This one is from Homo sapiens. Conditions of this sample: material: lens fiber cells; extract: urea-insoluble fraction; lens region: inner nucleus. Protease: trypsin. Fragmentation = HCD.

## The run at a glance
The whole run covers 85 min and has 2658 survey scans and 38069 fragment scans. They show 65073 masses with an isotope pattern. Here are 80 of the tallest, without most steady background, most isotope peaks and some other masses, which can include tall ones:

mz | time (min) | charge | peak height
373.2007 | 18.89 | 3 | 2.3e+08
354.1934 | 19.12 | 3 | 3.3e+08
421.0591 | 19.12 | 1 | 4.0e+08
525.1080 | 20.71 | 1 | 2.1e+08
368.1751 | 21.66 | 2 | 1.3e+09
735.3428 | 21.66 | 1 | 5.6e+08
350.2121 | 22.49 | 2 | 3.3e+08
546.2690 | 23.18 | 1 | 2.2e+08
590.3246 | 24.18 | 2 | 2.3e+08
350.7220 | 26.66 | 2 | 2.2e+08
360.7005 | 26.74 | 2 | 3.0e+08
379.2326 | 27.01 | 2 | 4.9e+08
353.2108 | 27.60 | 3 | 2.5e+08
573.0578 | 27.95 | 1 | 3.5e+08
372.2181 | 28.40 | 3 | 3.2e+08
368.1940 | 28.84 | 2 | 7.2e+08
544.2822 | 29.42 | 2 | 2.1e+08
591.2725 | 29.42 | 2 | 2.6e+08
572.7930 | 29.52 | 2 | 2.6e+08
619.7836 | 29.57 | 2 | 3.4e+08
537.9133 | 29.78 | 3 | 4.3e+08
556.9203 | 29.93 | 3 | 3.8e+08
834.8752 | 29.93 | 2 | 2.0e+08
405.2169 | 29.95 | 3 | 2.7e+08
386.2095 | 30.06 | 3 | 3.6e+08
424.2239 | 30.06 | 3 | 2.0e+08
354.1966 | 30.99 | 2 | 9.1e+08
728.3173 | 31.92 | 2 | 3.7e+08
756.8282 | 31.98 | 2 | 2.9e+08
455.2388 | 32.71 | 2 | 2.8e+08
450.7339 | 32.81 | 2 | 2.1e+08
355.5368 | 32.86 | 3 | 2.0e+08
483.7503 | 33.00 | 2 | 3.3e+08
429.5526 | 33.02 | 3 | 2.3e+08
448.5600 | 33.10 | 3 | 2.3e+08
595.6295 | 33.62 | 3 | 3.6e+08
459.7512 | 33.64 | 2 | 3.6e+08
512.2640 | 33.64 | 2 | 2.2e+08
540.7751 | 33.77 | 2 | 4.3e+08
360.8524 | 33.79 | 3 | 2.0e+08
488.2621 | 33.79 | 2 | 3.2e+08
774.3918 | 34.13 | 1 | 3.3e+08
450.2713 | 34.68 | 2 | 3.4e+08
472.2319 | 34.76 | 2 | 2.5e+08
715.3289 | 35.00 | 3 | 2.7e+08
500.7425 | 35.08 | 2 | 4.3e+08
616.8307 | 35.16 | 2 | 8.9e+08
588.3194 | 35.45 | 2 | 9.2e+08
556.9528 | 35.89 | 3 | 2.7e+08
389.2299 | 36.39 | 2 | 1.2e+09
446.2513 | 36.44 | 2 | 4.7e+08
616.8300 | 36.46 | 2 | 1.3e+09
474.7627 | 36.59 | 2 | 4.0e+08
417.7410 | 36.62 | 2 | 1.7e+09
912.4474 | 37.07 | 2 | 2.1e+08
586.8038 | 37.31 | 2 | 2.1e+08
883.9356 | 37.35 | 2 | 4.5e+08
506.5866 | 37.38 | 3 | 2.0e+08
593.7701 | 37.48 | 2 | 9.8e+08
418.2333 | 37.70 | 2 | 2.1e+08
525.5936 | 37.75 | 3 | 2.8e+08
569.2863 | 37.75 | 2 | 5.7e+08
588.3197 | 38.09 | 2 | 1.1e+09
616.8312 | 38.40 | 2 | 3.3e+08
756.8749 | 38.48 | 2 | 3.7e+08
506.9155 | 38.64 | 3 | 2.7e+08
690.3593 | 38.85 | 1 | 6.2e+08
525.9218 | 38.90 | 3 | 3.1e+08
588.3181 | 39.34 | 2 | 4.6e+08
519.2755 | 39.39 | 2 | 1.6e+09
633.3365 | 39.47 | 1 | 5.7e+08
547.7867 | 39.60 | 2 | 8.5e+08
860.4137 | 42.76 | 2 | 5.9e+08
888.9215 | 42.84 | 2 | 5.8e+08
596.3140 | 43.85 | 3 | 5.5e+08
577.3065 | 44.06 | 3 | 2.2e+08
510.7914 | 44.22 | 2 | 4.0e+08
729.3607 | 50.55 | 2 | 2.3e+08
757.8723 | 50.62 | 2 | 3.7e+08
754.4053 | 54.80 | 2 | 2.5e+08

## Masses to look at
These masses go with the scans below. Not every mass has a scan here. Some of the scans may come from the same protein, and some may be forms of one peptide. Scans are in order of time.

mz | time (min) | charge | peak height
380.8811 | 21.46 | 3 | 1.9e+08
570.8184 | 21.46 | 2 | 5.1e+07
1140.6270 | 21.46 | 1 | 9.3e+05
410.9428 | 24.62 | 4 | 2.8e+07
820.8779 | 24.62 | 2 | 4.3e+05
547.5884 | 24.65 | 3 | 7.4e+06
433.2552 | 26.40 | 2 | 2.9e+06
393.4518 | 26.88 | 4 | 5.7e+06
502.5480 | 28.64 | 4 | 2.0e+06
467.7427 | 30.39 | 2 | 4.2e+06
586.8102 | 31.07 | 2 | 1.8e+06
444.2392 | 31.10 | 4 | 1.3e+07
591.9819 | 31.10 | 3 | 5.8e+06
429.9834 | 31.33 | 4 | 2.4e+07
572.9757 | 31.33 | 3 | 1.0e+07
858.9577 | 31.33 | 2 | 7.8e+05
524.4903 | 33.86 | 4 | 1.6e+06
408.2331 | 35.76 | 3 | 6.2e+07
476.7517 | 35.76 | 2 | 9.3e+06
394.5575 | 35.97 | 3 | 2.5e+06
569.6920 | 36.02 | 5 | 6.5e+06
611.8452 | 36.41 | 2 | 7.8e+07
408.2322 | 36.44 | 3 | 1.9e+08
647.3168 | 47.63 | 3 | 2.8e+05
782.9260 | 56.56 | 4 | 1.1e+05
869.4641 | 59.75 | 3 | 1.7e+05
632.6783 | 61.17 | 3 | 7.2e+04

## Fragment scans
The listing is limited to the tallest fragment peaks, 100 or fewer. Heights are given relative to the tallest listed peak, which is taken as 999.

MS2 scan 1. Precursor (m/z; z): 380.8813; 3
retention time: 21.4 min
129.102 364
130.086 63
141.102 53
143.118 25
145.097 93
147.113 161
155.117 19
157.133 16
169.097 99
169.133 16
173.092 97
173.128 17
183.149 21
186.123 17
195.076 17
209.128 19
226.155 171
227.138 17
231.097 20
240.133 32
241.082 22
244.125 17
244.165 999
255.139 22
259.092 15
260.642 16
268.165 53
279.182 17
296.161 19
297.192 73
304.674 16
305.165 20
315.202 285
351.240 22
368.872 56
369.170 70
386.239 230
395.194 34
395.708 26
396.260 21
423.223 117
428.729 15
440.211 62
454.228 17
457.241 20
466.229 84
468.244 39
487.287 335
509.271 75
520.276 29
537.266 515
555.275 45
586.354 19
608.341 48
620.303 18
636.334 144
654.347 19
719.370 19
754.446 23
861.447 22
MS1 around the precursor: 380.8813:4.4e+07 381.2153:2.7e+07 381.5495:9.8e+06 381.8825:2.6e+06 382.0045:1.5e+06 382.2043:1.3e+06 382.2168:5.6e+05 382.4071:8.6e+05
Putative peptide: EEKPAVTAAPK
Match confidence: 99%
From: Alpha-crystallin B chain (CRYAB, P02511)
Fragment ions: y1 at 147.11, y2 at 244.17, y3 at 315.20, y4 at 386.24, y5 at 487.29, y6 at 586.35, y8 at 754.45, b2 at 259.09, b5 at 555.28, b6 at 654.35, y1-H2O at 129.10, y1-NH3 at 130.09, y2-H2O at 226.16, y2-NH3 at 227.14, y3-H2O at 297.19, b2-H2O at 241.08, b4-H2O at 466.23, b5-H2O at 537.27, b6-H2O at 636.33, a2 at 231.10, int PA-CO at 141.10, int TA-CO at 145.10, int PA at 169.10, int TA at 173.09, int AAP at 240.13, int PAV at 268.17, int KPAV at 396.26

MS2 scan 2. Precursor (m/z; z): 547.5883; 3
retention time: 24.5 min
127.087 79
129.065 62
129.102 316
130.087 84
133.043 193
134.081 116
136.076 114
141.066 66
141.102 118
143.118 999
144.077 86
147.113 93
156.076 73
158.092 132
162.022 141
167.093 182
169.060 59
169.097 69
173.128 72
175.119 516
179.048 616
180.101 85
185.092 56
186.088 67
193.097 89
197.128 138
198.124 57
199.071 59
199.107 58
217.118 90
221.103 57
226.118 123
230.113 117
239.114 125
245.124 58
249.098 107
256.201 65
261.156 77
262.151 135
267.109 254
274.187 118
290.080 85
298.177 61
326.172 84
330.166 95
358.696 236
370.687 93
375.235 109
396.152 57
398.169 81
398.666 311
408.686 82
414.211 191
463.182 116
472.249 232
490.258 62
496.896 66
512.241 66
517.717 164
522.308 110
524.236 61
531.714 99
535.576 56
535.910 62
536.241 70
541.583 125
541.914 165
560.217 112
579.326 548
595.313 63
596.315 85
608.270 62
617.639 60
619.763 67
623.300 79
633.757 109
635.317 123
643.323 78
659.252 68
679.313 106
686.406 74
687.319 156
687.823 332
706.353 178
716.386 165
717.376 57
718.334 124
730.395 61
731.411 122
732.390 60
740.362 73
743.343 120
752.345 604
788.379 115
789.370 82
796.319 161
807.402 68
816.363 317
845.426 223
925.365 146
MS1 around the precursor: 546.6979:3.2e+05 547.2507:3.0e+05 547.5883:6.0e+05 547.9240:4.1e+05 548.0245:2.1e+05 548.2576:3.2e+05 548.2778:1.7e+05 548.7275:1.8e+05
Putative peptide: HEERQ(+0.98)DEHGFISR
Match confidence: 90%
From: Alpha-crystallin B chain (CRYAB, P02511)
Fragment ions: y1 at 175.12, y2 at 262.15, y3 at 375.24, y4 at 522.31, y5 at 579.33, y6 at 716.39, y6++ at 358.70, y7 at 845.43, y10++ at 623.30, y11++ at 687.82, y12++ at 752.35, b2 at 267.11, b3 at 396.15, b6 at 796.32, b6++ at 398.67, b7 at 925.37, b7++ at 463.18, b8++ at 531.71, b10++ at 633.76, y1-NH3 at 158.09, y2-NH3 at 245.12, y7-H2O++ at 414.21, y9-H2O++ at 536.24, y11-NH3++ at 679.31, y12-H2O++ at 743.34, b2-H2O at 249.10, a2 at 239.11, precursor-H2O+++ at 541.58, precursor-NH3+++ at 541.91

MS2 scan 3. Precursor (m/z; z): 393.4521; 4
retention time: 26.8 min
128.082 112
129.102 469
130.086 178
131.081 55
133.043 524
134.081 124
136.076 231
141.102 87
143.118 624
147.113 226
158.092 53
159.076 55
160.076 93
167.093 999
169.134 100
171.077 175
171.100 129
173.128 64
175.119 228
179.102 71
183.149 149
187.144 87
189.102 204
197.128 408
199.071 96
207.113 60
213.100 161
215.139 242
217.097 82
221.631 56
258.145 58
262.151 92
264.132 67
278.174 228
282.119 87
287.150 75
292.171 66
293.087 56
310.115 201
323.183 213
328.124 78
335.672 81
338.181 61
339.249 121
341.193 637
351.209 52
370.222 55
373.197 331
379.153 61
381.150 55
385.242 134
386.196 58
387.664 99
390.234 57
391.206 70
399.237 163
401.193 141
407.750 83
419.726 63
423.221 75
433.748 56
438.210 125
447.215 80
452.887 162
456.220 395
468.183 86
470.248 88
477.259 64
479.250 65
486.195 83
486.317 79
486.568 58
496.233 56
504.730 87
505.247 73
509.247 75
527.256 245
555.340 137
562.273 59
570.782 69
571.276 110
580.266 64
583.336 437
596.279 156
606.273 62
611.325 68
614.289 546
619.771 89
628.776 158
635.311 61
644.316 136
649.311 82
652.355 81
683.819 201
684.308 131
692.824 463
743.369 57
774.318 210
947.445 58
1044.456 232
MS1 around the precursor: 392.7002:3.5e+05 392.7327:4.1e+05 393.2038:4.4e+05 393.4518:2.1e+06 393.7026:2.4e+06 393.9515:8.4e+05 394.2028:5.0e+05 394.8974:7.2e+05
Putative peptide: not identified

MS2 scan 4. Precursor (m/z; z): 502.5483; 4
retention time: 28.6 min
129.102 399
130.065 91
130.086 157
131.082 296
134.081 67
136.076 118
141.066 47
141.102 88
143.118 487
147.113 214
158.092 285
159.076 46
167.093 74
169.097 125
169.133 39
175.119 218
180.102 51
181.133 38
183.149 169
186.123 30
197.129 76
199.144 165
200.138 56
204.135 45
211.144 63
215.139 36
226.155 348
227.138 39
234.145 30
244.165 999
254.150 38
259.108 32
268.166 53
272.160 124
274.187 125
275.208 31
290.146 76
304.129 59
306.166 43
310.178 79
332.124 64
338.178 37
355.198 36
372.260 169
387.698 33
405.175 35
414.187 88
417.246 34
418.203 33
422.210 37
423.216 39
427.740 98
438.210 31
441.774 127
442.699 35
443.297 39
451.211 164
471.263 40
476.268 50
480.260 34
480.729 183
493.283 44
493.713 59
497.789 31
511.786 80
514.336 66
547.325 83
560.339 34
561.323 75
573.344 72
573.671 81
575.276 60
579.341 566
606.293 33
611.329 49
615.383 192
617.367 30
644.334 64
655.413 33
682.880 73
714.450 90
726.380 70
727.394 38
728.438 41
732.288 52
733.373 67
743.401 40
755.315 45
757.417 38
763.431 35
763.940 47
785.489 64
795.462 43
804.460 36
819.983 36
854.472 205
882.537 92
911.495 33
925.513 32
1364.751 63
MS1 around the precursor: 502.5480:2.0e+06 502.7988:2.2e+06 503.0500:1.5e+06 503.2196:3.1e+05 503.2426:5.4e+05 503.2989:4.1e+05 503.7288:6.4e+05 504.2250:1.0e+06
Putative peptide: (+57.02)-TIPITREEKPAVTAAPKK
Match confidence: 85%
From: Alpha-crystallin B chain (CRYAB, P02511)
Fragment ions: y1 at 147.11, y2 at 275.21, y3 at 372.26, y4 at 443.30, y5 at 514.34, y6 at 615.38, y7 at 714.45, y8 at 785.49, y9 at 882.54, y9++ at 441.77, y14++ at 763.43, y15++ at 819.98, y16+++ at 579.34, b1 at 159.08, b2 at 272.16, y1-H2O at 129.10, y1-NH3 at 130.09, b2-H2O at 254.15, a1 at 131.08, a2 at 244.17, int PAV at 268.17, int EKP at 355.20, int PITREE at 726.38, y14++ isotope at 763.94

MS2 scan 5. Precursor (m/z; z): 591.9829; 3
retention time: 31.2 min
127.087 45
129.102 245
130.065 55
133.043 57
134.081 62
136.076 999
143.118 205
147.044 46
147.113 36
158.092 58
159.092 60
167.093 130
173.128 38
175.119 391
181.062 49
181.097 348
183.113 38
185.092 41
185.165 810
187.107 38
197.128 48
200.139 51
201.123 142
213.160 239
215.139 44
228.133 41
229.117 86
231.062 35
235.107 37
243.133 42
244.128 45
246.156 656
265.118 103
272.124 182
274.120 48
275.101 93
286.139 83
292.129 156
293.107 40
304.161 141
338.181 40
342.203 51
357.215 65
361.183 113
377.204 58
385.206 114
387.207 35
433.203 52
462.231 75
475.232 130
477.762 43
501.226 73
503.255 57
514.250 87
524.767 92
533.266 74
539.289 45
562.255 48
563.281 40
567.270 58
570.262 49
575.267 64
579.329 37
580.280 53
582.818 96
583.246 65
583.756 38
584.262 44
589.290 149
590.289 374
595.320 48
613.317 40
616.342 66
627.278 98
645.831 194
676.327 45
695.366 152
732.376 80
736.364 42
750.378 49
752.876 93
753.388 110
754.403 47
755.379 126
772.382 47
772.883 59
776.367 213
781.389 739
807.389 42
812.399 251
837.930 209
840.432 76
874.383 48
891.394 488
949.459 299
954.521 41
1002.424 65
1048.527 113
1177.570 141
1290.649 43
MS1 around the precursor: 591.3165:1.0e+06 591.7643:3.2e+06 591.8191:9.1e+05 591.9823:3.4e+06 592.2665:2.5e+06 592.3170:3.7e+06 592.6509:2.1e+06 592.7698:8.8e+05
Putative peptide: VLGDVIEVHGKH(+57.02)EER
Match confidence: 40%
Other candidates: VLGDVIEVHGK(+57.02)HEER - 20%; VLGDVIEVH(+57.02)GKHEER - 10%
The peaks do not settle the modification site.
From: Alpha-crystallin B chain (CRYAB, P02511), if the peptide is right
Fragment ions (first sequence): y1 at 175.12, y2 at 304.16, y3 at 433.20, y4 at 627.28, y5 at 755.38, y6 at 812.40, y7 at 949.46, y7++ at 475.23, y8 at 1048.53, y8++ at 524.77, y9 at 1177.57, y9++ at 589.29, y10 at 1290.65, y10++ at 645.83, y11++ at 695.37, y12++ at 752.88, y13++ at 781.39, y14++ at 837.93, b2 at 213.16, b4 at 385.21, y1-NH3 at 158.09, y9-H2O++ at 580.28, y13-H2O++ at 772.38, a2 at 185.17, a4 at 357.22, int GDV at 272.12, int LGD at 286.14, int VIE at 342.20, y13-H2O++ isotope at 772.88

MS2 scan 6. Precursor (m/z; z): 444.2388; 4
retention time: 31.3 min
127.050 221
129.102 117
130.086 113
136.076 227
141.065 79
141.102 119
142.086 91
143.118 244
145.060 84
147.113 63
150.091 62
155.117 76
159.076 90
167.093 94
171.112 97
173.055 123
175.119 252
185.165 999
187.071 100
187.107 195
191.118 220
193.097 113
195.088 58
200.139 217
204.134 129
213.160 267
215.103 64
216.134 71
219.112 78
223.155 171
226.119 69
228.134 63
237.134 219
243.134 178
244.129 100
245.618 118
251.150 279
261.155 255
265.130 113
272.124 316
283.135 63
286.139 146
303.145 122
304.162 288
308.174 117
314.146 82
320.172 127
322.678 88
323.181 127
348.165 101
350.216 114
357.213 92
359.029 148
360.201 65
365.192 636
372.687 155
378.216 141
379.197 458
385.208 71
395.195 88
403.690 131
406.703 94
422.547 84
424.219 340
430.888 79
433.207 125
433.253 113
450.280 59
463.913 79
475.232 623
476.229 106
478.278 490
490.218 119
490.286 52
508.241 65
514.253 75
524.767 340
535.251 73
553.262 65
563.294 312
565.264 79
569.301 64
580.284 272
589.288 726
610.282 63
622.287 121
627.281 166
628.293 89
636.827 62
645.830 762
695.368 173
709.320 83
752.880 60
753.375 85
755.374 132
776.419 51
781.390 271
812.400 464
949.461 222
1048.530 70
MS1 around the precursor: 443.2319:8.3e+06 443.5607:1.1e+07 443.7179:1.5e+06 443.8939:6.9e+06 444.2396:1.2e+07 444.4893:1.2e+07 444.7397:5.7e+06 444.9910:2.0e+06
Putative peptide: VLGDVIEVHGKH(+57.02)EER
Match confidence: 80%
Other candidates: VLGDVIEVHGKHE(+57.02)ER - 10%
The peaks do not settle the modification site.
From: Alpha-crystallin B chain (CRYAB, P02511)
Fragment ions (first sequence): y1 at 175.12, y2 at 304.16, y3 at 433.21, y4 at 627.28, y4++ at 314.15, y5 at 755.37, y6 at 812.40, y6++ at 406.70, y7 at 949.46, y7++ at 475.23, y8 at 1048.53, y8++ at 524.77, y9++ at 589.29, y10++ at 645.83, y10+++ at 430.89, y11++ at 695.37, y11+++ at 463.91, y12++ at 752.88, y13++ at 781.39, b2 at 213.16, b4 at 385.21, y9-H2O++ at 580.28, y10-H2O++ at 636.83, a2 at 185.17, a4 at 357.21, int GDV at 272.12, int LGD at 286.14, int HGK at 323.18, y12++ isotope at 753.38

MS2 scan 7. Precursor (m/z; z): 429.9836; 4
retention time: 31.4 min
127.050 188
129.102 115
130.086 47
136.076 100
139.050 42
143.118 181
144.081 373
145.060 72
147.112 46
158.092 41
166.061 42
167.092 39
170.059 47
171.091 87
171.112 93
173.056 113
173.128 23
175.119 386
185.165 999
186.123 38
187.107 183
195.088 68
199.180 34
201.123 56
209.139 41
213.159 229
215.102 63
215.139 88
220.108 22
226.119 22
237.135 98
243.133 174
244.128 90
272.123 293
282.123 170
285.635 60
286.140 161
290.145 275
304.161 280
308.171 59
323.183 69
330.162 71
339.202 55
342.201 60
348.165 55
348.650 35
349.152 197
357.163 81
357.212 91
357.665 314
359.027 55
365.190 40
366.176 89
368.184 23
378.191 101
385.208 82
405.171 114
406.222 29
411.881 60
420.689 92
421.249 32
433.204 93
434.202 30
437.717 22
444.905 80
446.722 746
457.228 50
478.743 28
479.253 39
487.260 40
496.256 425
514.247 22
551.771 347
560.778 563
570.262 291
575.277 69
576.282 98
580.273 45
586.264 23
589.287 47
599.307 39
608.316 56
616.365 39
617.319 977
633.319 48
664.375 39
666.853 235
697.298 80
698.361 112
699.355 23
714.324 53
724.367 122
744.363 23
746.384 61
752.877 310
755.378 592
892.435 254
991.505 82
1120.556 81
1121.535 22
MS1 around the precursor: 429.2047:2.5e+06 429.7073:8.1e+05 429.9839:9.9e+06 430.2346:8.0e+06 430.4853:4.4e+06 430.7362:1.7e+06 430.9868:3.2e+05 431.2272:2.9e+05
Putative peptide: VLGDVIEVHGKHEER
Match confidence: 99%
From: Alpha-crystallin B chain (CRYAB, P02511)
Fragment ions: y1 at 175.12, y2 at 304.16, y3 at 433.20, y4 at 570.26, y4++ at 285.64, y5 at 698.36, y6 at 755.38, y6++ at 378.19, y7 at 892.44, y7++ at 446.72, y8 at 991.51, y8++ at 496.26, y9 at 1120.56, y9++ at 560.78, y10++ at 617.32, y10+++ at 411.88, y11++ at 666.85, y11+++ at 444.91, y12++ at 724.37, y13++ at 752.88, b2 at 213.16, b4 at 385.21, y1-NH3 at 158.09, y7-H2O++ at 437.72, y9-H2O++ at 551.77, y10-H2O++ at 608.32, y13-NH3++ at 744.36, a2 at 185.17, a4 at 357.21, int LG-CO at 143.12, int GD-CO at 145.06, int HG-CO at 167.09, int LG at 171.11, int GD at 173.06, int GK at 186.12, int DV-CO at 187.11, int HG at 195.09, int VH-CO at 209.14, int DV at 215.10, int IE-CO at 215.14, int VH at 237.14, int IE at 243.13, int GDV at 272.12, int LGD at 286.14, int HGK at 323.18, int VIE at 342.20, int EVH-H2O at 348.17, int EVH at 366.18, int DVIE at 457.23

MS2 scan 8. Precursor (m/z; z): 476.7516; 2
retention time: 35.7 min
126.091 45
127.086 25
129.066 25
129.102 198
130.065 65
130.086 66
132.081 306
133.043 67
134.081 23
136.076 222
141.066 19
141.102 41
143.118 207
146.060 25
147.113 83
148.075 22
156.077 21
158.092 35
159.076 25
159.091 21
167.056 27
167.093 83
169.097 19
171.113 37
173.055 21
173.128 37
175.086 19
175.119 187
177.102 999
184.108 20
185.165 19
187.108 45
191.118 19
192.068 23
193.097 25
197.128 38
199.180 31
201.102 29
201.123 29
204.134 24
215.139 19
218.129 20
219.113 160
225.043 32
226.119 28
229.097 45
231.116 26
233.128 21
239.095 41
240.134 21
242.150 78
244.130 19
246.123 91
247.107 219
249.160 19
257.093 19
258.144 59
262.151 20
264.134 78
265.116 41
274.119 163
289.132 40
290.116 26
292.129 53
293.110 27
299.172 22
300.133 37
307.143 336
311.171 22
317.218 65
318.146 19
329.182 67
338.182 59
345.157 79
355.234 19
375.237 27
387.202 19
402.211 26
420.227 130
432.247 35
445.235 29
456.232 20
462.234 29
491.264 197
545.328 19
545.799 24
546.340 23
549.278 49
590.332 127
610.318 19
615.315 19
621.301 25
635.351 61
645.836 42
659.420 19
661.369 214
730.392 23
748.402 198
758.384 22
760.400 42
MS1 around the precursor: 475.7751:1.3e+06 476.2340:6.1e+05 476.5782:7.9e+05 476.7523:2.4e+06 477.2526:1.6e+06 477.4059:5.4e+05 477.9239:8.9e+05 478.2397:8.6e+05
Putative peptide: (+57.02)-FSAVALC(+57.02)K
Match confidence: 85%
From: Ubiquitin carboxyl-terminal hydrolase isozyme L1 (UCHL1, P09936)
Fragment ions: y1 at 147.11, y2 at 307.14, y3 at 420.23, y4 at 491.26, y5 at 590.33, y6 at 661.37, y7 at 748.40, b2 at 292.13, b4 at 462.23, y1-H2O at 129.10, y1-NH3 at 130.09, y2-H2O at 289.13, y2-NH3 at 290.12, y7-H2O at 730.39, b2-H2O at 274.12, b3-H2O at 345.16, a1 at 177.10, a2 at 264.13, int SA-H2O at 141.07, int AV-CO at 143.12, int SA at 159.08, int AV at 171.11, int SAV-H2O at 240.13, int AVA at 242.15, int SAV at 258.14, int SAVA at 329.18, int AVAL at 355.23, imm(C(cam)) at 133.04

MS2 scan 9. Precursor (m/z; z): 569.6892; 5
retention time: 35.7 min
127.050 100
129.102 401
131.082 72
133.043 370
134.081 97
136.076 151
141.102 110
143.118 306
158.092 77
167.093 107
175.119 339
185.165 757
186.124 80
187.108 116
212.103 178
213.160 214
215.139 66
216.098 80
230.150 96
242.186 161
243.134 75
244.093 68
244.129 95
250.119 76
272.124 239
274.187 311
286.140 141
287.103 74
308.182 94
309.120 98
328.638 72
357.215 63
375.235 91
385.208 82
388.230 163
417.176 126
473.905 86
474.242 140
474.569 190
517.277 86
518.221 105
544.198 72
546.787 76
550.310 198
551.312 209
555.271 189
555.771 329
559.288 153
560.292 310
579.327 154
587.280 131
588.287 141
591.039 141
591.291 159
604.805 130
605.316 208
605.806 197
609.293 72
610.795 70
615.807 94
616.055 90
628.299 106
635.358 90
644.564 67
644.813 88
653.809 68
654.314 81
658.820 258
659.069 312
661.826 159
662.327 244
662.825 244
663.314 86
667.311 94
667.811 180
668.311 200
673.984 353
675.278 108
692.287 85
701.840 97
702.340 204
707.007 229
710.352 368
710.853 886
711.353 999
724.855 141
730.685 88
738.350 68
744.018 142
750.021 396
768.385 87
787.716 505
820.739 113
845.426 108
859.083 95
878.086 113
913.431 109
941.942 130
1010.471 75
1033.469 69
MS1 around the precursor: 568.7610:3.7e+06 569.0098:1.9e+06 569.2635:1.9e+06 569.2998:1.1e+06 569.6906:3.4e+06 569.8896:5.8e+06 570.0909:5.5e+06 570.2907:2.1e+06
Relative to scan 7, this peptide measures about 1127.50 Da heavier. Recurring here: that scan's b2, b4 and y1. Shifted by that mass, divided by the ion's charge: that scan's y6++ to 941.94 (y15++ here), y7++ to 1010.47 (y16++ here), y10+++ to 787.72 (y19+++ here), y11+++ to 820.74 (y20+++ here).
Putative peptide: VLGDVIEVHGK(+58.01)HEERQDEHGFISR
Match confidence: 65%
From: Alpha-crystallin B chain (CRYAB, P02511), if the peptide is right
Fragment ions: y1 at 175.12, y3 at 375.24, y5 at 579.33, y7 at 845.43, y14++ at 913.43, y14+++ at 609.29, y15++ at 941.94, y15+++ at 628.30, y16++ at 1010.47, y16+++ at 673.98, y17+++ at 707.01, y18+++ at 750.02, y19+++ at 787.72, y20+++ at 820.74, y21+++ at 859.08, y22+++ at 878.09, b2 at 213.16, b4 at 385.21, b18+++ at 710.35, y1-NH3 at 158.09, a2 at 185.17, a3 at 242.19, a4 at 357.22, int GDV at 272.12, int LGD at 286.14

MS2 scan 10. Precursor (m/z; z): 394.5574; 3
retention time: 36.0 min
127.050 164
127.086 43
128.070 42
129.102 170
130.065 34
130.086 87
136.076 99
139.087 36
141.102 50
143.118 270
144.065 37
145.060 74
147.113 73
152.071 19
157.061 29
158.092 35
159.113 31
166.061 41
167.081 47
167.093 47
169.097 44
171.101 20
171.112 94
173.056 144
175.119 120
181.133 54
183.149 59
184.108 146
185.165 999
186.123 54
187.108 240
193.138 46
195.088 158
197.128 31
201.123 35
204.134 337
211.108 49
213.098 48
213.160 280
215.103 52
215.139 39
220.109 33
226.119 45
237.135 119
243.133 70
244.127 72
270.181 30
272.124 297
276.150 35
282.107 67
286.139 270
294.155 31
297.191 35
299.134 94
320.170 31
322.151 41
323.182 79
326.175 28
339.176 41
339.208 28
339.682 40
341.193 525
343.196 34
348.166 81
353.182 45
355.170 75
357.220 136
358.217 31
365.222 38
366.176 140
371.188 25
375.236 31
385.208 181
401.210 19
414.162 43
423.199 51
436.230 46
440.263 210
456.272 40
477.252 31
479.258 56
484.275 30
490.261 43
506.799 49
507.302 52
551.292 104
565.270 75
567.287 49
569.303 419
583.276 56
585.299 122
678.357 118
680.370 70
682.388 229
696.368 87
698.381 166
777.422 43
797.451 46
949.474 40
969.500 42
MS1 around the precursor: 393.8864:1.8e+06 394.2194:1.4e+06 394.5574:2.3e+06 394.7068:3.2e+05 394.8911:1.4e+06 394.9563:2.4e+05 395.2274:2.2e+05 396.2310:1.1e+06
Putative peptide: no reliable match

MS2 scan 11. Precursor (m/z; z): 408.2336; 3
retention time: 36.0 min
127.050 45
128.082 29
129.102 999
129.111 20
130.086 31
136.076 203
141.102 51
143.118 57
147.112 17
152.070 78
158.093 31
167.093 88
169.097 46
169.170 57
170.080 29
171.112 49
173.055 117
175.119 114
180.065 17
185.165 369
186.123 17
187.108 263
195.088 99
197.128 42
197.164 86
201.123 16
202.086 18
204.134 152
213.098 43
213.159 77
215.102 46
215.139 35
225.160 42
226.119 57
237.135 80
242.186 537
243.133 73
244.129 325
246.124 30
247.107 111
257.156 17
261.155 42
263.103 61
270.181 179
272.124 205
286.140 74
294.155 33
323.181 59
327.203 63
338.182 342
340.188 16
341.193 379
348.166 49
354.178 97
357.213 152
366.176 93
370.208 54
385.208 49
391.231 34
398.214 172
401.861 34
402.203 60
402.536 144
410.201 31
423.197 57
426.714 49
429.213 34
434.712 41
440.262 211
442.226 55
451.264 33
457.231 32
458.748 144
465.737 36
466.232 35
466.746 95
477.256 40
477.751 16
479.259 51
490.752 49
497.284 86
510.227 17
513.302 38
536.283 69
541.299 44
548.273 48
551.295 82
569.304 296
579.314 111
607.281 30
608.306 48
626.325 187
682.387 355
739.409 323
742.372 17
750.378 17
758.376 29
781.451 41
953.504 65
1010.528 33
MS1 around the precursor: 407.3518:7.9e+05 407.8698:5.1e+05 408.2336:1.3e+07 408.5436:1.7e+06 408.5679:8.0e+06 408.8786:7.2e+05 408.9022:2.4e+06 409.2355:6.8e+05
Putative peptide: no peptide assigned

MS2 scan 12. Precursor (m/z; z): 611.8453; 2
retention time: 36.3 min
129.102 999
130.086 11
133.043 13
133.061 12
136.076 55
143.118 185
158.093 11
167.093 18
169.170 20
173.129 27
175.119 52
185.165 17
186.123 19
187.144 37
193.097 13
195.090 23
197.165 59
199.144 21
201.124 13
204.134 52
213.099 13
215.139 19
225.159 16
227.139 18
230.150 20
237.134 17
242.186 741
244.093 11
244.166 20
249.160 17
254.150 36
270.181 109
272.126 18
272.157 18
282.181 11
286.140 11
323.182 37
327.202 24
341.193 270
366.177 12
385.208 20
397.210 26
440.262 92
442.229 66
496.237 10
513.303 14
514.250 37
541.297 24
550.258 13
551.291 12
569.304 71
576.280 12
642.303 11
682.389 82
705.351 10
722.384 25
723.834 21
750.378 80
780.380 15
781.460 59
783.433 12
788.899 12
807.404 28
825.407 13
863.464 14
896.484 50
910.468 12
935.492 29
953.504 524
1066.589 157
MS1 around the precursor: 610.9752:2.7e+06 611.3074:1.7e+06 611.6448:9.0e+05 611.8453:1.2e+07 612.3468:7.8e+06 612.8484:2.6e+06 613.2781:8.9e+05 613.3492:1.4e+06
Putative peptide: (+57.02)-VLGDVIEVHGK
Match confidence: 85%
From: Alpha-crystallin B chain (CRYAB, P02511)
Fragment ions: y2 at 204.13, y3 at 341.19, y4 at 440.26, y5 at 569.30, y6 at 682.39, y7 at 781.46, y8 at 896.48, y9 at 953.50, y10 at 1066.59, b2 at 270.18, b3 at 327.20, b4 at 442.23, b5 at 541.30, y1-NH3 at 130.09, y2-H2O at 186.12, y3-H2O at 323.18, y5-H2O at 551.29, y9-H2O at 935.49, a1 at 129.10, a2 at 242.19, a5 at 513.30, int HG-CO at 167.09, int HG at 195.09, int VH at 237.13, int GDV at 272.13, int LGD at 286.14, int EVH at 366.18, int LGDV at 385.21

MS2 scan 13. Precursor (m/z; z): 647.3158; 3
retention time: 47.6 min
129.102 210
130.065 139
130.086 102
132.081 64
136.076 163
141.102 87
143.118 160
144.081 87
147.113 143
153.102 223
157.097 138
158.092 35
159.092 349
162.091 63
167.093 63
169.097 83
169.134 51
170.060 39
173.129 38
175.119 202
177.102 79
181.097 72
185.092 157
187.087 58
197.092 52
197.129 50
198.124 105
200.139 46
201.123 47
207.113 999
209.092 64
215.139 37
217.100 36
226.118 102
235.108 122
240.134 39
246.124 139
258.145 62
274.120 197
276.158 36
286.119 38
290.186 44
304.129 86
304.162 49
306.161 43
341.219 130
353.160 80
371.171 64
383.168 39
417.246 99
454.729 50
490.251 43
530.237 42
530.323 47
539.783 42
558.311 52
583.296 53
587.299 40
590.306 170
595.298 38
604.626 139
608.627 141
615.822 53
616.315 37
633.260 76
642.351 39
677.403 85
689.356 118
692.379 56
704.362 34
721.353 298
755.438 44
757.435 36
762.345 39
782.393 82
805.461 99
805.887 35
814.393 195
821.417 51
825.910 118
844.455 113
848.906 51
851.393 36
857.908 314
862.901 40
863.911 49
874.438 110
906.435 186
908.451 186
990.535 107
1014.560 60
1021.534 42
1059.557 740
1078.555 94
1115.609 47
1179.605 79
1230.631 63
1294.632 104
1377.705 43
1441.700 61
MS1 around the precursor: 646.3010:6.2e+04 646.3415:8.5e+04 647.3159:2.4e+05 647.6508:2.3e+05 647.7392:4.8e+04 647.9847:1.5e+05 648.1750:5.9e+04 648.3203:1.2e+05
Putative peptide: (+57.02)-APSWFDTGLSEM(+15.99)RLEK
Match confidence: 80%
From: Alpha-crystallin B chain (CRYAB, P02511), if the peptide is right
Fragment ions: y1 at 147.11, y2 at 276.16, y5 at 692.38, y6 at 821.42, y7 at 908.45, y7++ at 454.73, y8 at 1021.53, y9 at 1078.56, y9++ at 539.78, y10 at 1179.61, y10++ at 590.31, y11 at 1294.63, y12 at 1441.70, y12++ at 721.35, y13++ at 814.39, y14++ at 857.91, y15++ at 906.44, y15+++ at 604.63, b2 at 226.12, y1-H2O at 129.10, y1-NH3 at 130.09, y2-H2O at 258.15, y7-CH4SO at 844.46, y9-CH4SO at 1014.56, y10-CH4SO at 1115.61, y10-CH4SO++ at 558.31, y11-CH4SO at 1230.63, y12-CH4SO at 1377.71, y12-CH4SO++ at 689.36, y13-CH4SO++ at 782.39, y13-NH3++ at 805.89, y14-CH4SO++ at 825.91, y14-H2O++ at 848.91, y15-CH4SO++ at 874.44, a2 at 198.12, int PSW-H2O at 353.16, int PSW at 371.17, imm(W) at 159.09

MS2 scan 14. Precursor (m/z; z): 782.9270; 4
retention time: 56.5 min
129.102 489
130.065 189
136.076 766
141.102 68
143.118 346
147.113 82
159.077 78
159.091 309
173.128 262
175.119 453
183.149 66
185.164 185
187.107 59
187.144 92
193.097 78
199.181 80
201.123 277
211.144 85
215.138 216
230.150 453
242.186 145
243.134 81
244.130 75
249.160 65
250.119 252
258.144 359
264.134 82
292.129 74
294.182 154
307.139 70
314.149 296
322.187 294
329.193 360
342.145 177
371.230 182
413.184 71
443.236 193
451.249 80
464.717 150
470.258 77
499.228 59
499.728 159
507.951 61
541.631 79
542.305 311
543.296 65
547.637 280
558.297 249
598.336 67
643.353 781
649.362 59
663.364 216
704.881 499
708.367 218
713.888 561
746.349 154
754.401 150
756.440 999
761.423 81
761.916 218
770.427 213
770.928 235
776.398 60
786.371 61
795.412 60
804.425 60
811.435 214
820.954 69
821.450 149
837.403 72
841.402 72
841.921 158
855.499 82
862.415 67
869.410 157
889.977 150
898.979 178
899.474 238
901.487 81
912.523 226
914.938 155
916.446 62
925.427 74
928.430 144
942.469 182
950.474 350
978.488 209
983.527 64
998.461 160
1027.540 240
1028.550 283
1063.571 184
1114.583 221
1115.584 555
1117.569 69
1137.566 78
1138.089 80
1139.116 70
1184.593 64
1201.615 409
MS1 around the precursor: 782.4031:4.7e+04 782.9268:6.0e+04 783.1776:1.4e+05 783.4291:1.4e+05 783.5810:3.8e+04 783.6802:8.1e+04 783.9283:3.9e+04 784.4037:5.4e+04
Putative peptide: KYRIPAD(+57.02)VDPLTITSSLSSDGVLTVNGPR
Match confidence: 45%
Other candidates: (+57.02)-KYRIPADVDPLTITSSLSSDGVLTVNGPR - 20%
The peaks do not settle the modification site.
From: Alpha-crystallin B chain (CRYAB, P02511), if the peptide is right
Fragment ions (first sequence): y1 at 175.12, y3 at 329.19, y4 at 443.24, y5 at 542.31, y6 at 643.35, y7 at 756.44, y8 at 855.50, y9 at 912.52, y10 at 1027.54, y11 at 1114.58, y12 at 1201.62, y16++ at 795.41, b7 at 901.49, b7++ at 451.25, b9 at 1115.58, b9++ at 558.30, b11++ at 663.36, b12++ at 713.89, b13++ at 770.43, b14++ at 820.95, b14+++ at 547.64, y12-NH3 at 1184.59, b8-NH3 at 983.53, b12-H2O++ at 704.88, b13-H2O++ at 761.42, b13-NH3++ at 761.92, b16-H2O++ at 898.98, b16-NH3++ at 899.47, int SL-CO at 173.13, int IP-CO at 183.15, int LT-CO at 187.14, int SL at 201.12, int IP at 211.14, int LT at 215.14, int GVLT at 371.23, imm(Y) at 136.08, b13++ isotope at 770.93, y10 isotope at 1028.55

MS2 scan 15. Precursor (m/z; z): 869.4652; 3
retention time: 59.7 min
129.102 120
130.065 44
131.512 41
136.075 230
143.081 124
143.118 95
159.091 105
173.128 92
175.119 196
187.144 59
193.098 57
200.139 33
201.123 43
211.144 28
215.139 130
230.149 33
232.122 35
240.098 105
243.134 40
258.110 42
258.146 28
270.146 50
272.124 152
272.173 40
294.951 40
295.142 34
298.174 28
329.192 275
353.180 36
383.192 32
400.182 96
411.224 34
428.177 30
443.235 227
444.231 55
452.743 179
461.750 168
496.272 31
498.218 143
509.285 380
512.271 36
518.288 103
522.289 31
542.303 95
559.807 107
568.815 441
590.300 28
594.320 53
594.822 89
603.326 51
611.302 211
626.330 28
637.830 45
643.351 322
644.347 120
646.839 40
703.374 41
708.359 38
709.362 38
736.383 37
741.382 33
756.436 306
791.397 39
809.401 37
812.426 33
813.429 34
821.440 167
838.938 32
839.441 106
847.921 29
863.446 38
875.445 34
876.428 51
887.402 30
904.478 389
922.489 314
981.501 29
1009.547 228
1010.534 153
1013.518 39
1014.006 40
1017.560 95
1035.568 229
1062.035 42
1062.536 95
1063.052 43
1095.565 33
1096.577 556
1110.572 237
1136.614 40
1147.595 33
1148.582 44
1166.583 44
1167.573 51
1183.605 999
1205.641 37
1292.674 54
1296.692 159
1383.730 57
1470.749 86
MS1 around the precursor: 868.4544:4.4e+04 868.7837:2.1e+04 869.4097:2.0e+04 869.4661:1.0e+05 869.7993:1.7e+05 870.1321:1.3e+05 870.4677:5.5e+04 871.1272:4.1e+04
Putative peptide: IPADVDPLTITSSLSSD(-18.01)GVLTVNGPR
Match confidence: 75%
Other candidates: IPADVDPLTITSSLSS(-18.01)DGVLTVNGPR - 10%
The peaks do not settle the modification site.
From: Alpha-crystallin B chain (CRYAB, P02511)
Fragment ions (first sequence): y1 at 175.12, y2 at 272.17, y3 at 329.19, y4 at 443.24, y5 at 542.30, y6 at 643.35, y7 at 756.44, y10 at 1009.55, y11 at 1096.58, y12 at 1183.61, y13 at 1296.69, y14 at 1383.73, y15 at 1470.75, b2 at 211.14, b5 at 496.27, b6 at 611.30, b7 at 708.36, b8 at 821.44, b9 at 922.49, b10 at 1035.57, b11 at 1136.61, y6-NH3 at 626.33, y12-NH3 at 1166.58, b9-H2O at 904.48, b10-H2O at 1017.56, b12-H2O at 1205.64, b13-H2O at 1292.67, precursor-H2O+++ at 863.45, int SL-CO at 173.13, int LT-CO at 187.14, int SL at 201.12, int LT at 215.14, int PADV at 383.19, int PADVD at 498.22

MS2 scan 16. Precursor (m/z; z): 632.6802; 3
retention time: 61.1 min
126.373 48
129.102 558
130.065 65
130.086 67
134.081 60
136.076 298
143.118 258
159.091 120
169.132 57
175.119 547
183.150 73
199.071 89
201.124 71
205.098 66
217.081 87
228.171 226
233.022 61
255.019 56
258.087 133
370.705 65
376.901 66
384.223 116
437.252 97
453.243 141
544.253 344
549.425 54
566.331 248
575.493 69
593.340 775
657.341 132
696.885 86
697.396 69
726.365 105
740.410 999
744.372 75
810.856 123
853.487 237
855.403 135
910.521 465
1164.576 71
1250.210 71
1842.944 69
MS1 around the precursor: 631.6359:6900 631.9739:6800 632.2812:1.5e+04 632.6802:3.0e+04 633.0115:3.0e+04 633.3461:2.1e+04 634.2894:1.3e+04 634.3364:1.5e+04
Putative peptide: (+57.02)-VVQC(+57.02)ISELGIFGVYVR
Match confidence: 70%
From: Glutathione synthetase (GSS, P48637), if the peptide is right
Fragment ions: y1 at 175.12, y3 at 437.25, y5 at 593.34, y6 at 740.41, y6++ at 370.71, y7 at 853.49, y8 at 910.52, b3 at 384.22, b4 at 544.25, b5 at 657.34, b6 at 744.37, b6-H2O at 726.37, b7-H2O at 855.40, a1 at 129.10, a2 at 228.17, int SE-H2O at 199.07, int IS at 201.12, int FG at 205.10, int SE at 217.08, imm(Y) at 136.08

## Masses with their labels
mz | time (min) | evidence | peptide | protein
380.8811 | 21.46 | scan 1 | EEKPAVTAAPK | CRYAB
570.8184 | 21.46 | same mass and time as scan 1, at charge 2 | EEKPAVTAAPK | CRYAB
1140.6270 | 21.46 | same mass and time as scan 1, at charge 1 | EEKPAVTAAPK | CRYAB
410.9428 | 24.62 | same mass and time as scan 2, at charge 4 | HEERQ(+0.98)DEHGFISR | CRYAB
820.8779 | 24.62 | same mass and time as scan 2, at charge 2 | HEERQ(+0.98)DEHGFISR | CRYAB
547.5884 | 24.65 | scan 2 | HEERQ(+0.98)DEHGFISR | CRYAB
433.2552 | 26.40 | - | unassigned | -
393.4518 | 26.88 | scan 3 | unassigned | -
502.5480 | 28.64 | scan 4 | (+57.02)-TIPITREEKPAVTAAPKK | CRYAB
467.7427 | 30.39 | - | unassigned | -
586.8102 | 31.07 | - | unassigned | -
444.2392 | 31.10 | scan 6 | VLGDVIEVHGKH(+57.02)EER (site uncertain) | CRYAB
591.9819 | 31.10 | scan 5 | VLGDVIEVHGKH(+57.02)EER (only a guess) | CRYAB, if the peptide is right
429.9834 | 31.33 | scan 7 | VLGDVIEVHGKHEER | CRYAB
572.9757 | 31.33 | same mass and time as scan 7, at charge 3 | VLGDVIEVHGKHEER | CRYAB
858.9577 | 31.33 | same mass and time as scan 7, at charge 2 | VLGDVIEVHGKHEER | CRYAB
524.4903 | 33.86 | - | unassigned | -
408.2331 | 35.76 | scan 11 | unassigned | -
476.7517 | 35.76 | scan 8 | (+57.02)-FSAVALC(+57.02)K | UCHL1
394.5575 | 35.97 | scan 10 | unassigned | -
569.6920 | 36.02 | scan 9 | VLGDVIEVHGK(+58.01)HEERQDEHGFISR (uncertain) | CRYAB, if the peptide is right
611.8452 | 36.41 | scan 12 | (+57.02)-VLGDVIEVHGK | CRYAB
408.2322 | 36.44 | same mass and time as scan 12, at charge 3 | (+57.02)-VLGDVIEVHGK | CRYAB
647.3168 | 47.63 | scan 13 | (+57.02)-APSWFDTGLSEM(+15.99)RLEK (uncertain) | CRYAB, if the peptide is right
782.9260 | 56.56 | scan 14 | KYRIPAD(+57.02)VDPLTITSSLSSDGVLTVNGPR (only a guess) | CRYAB, if the peptide is right
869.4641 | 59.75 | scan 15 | IPADVDPLTITSSLSSD(-18.01)GVLTVNGPR (site uncertain) | CRYAB
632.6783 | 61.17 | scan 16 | (+57.02)-VVQC(+57.02)ISELGIFGVYVR (uncertain) | GSS, if the peptide is right

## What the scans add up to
- Scans 1, 2, 4, 6, 7, 12 and 15: 6 peptides of Alpha-crystallin B chain (CRYAB, P02511). These scans cover residues 93-116, 124-149 and 158-175 of its 175 residues. Scans 5, 9, 13 and 14 may belong here too.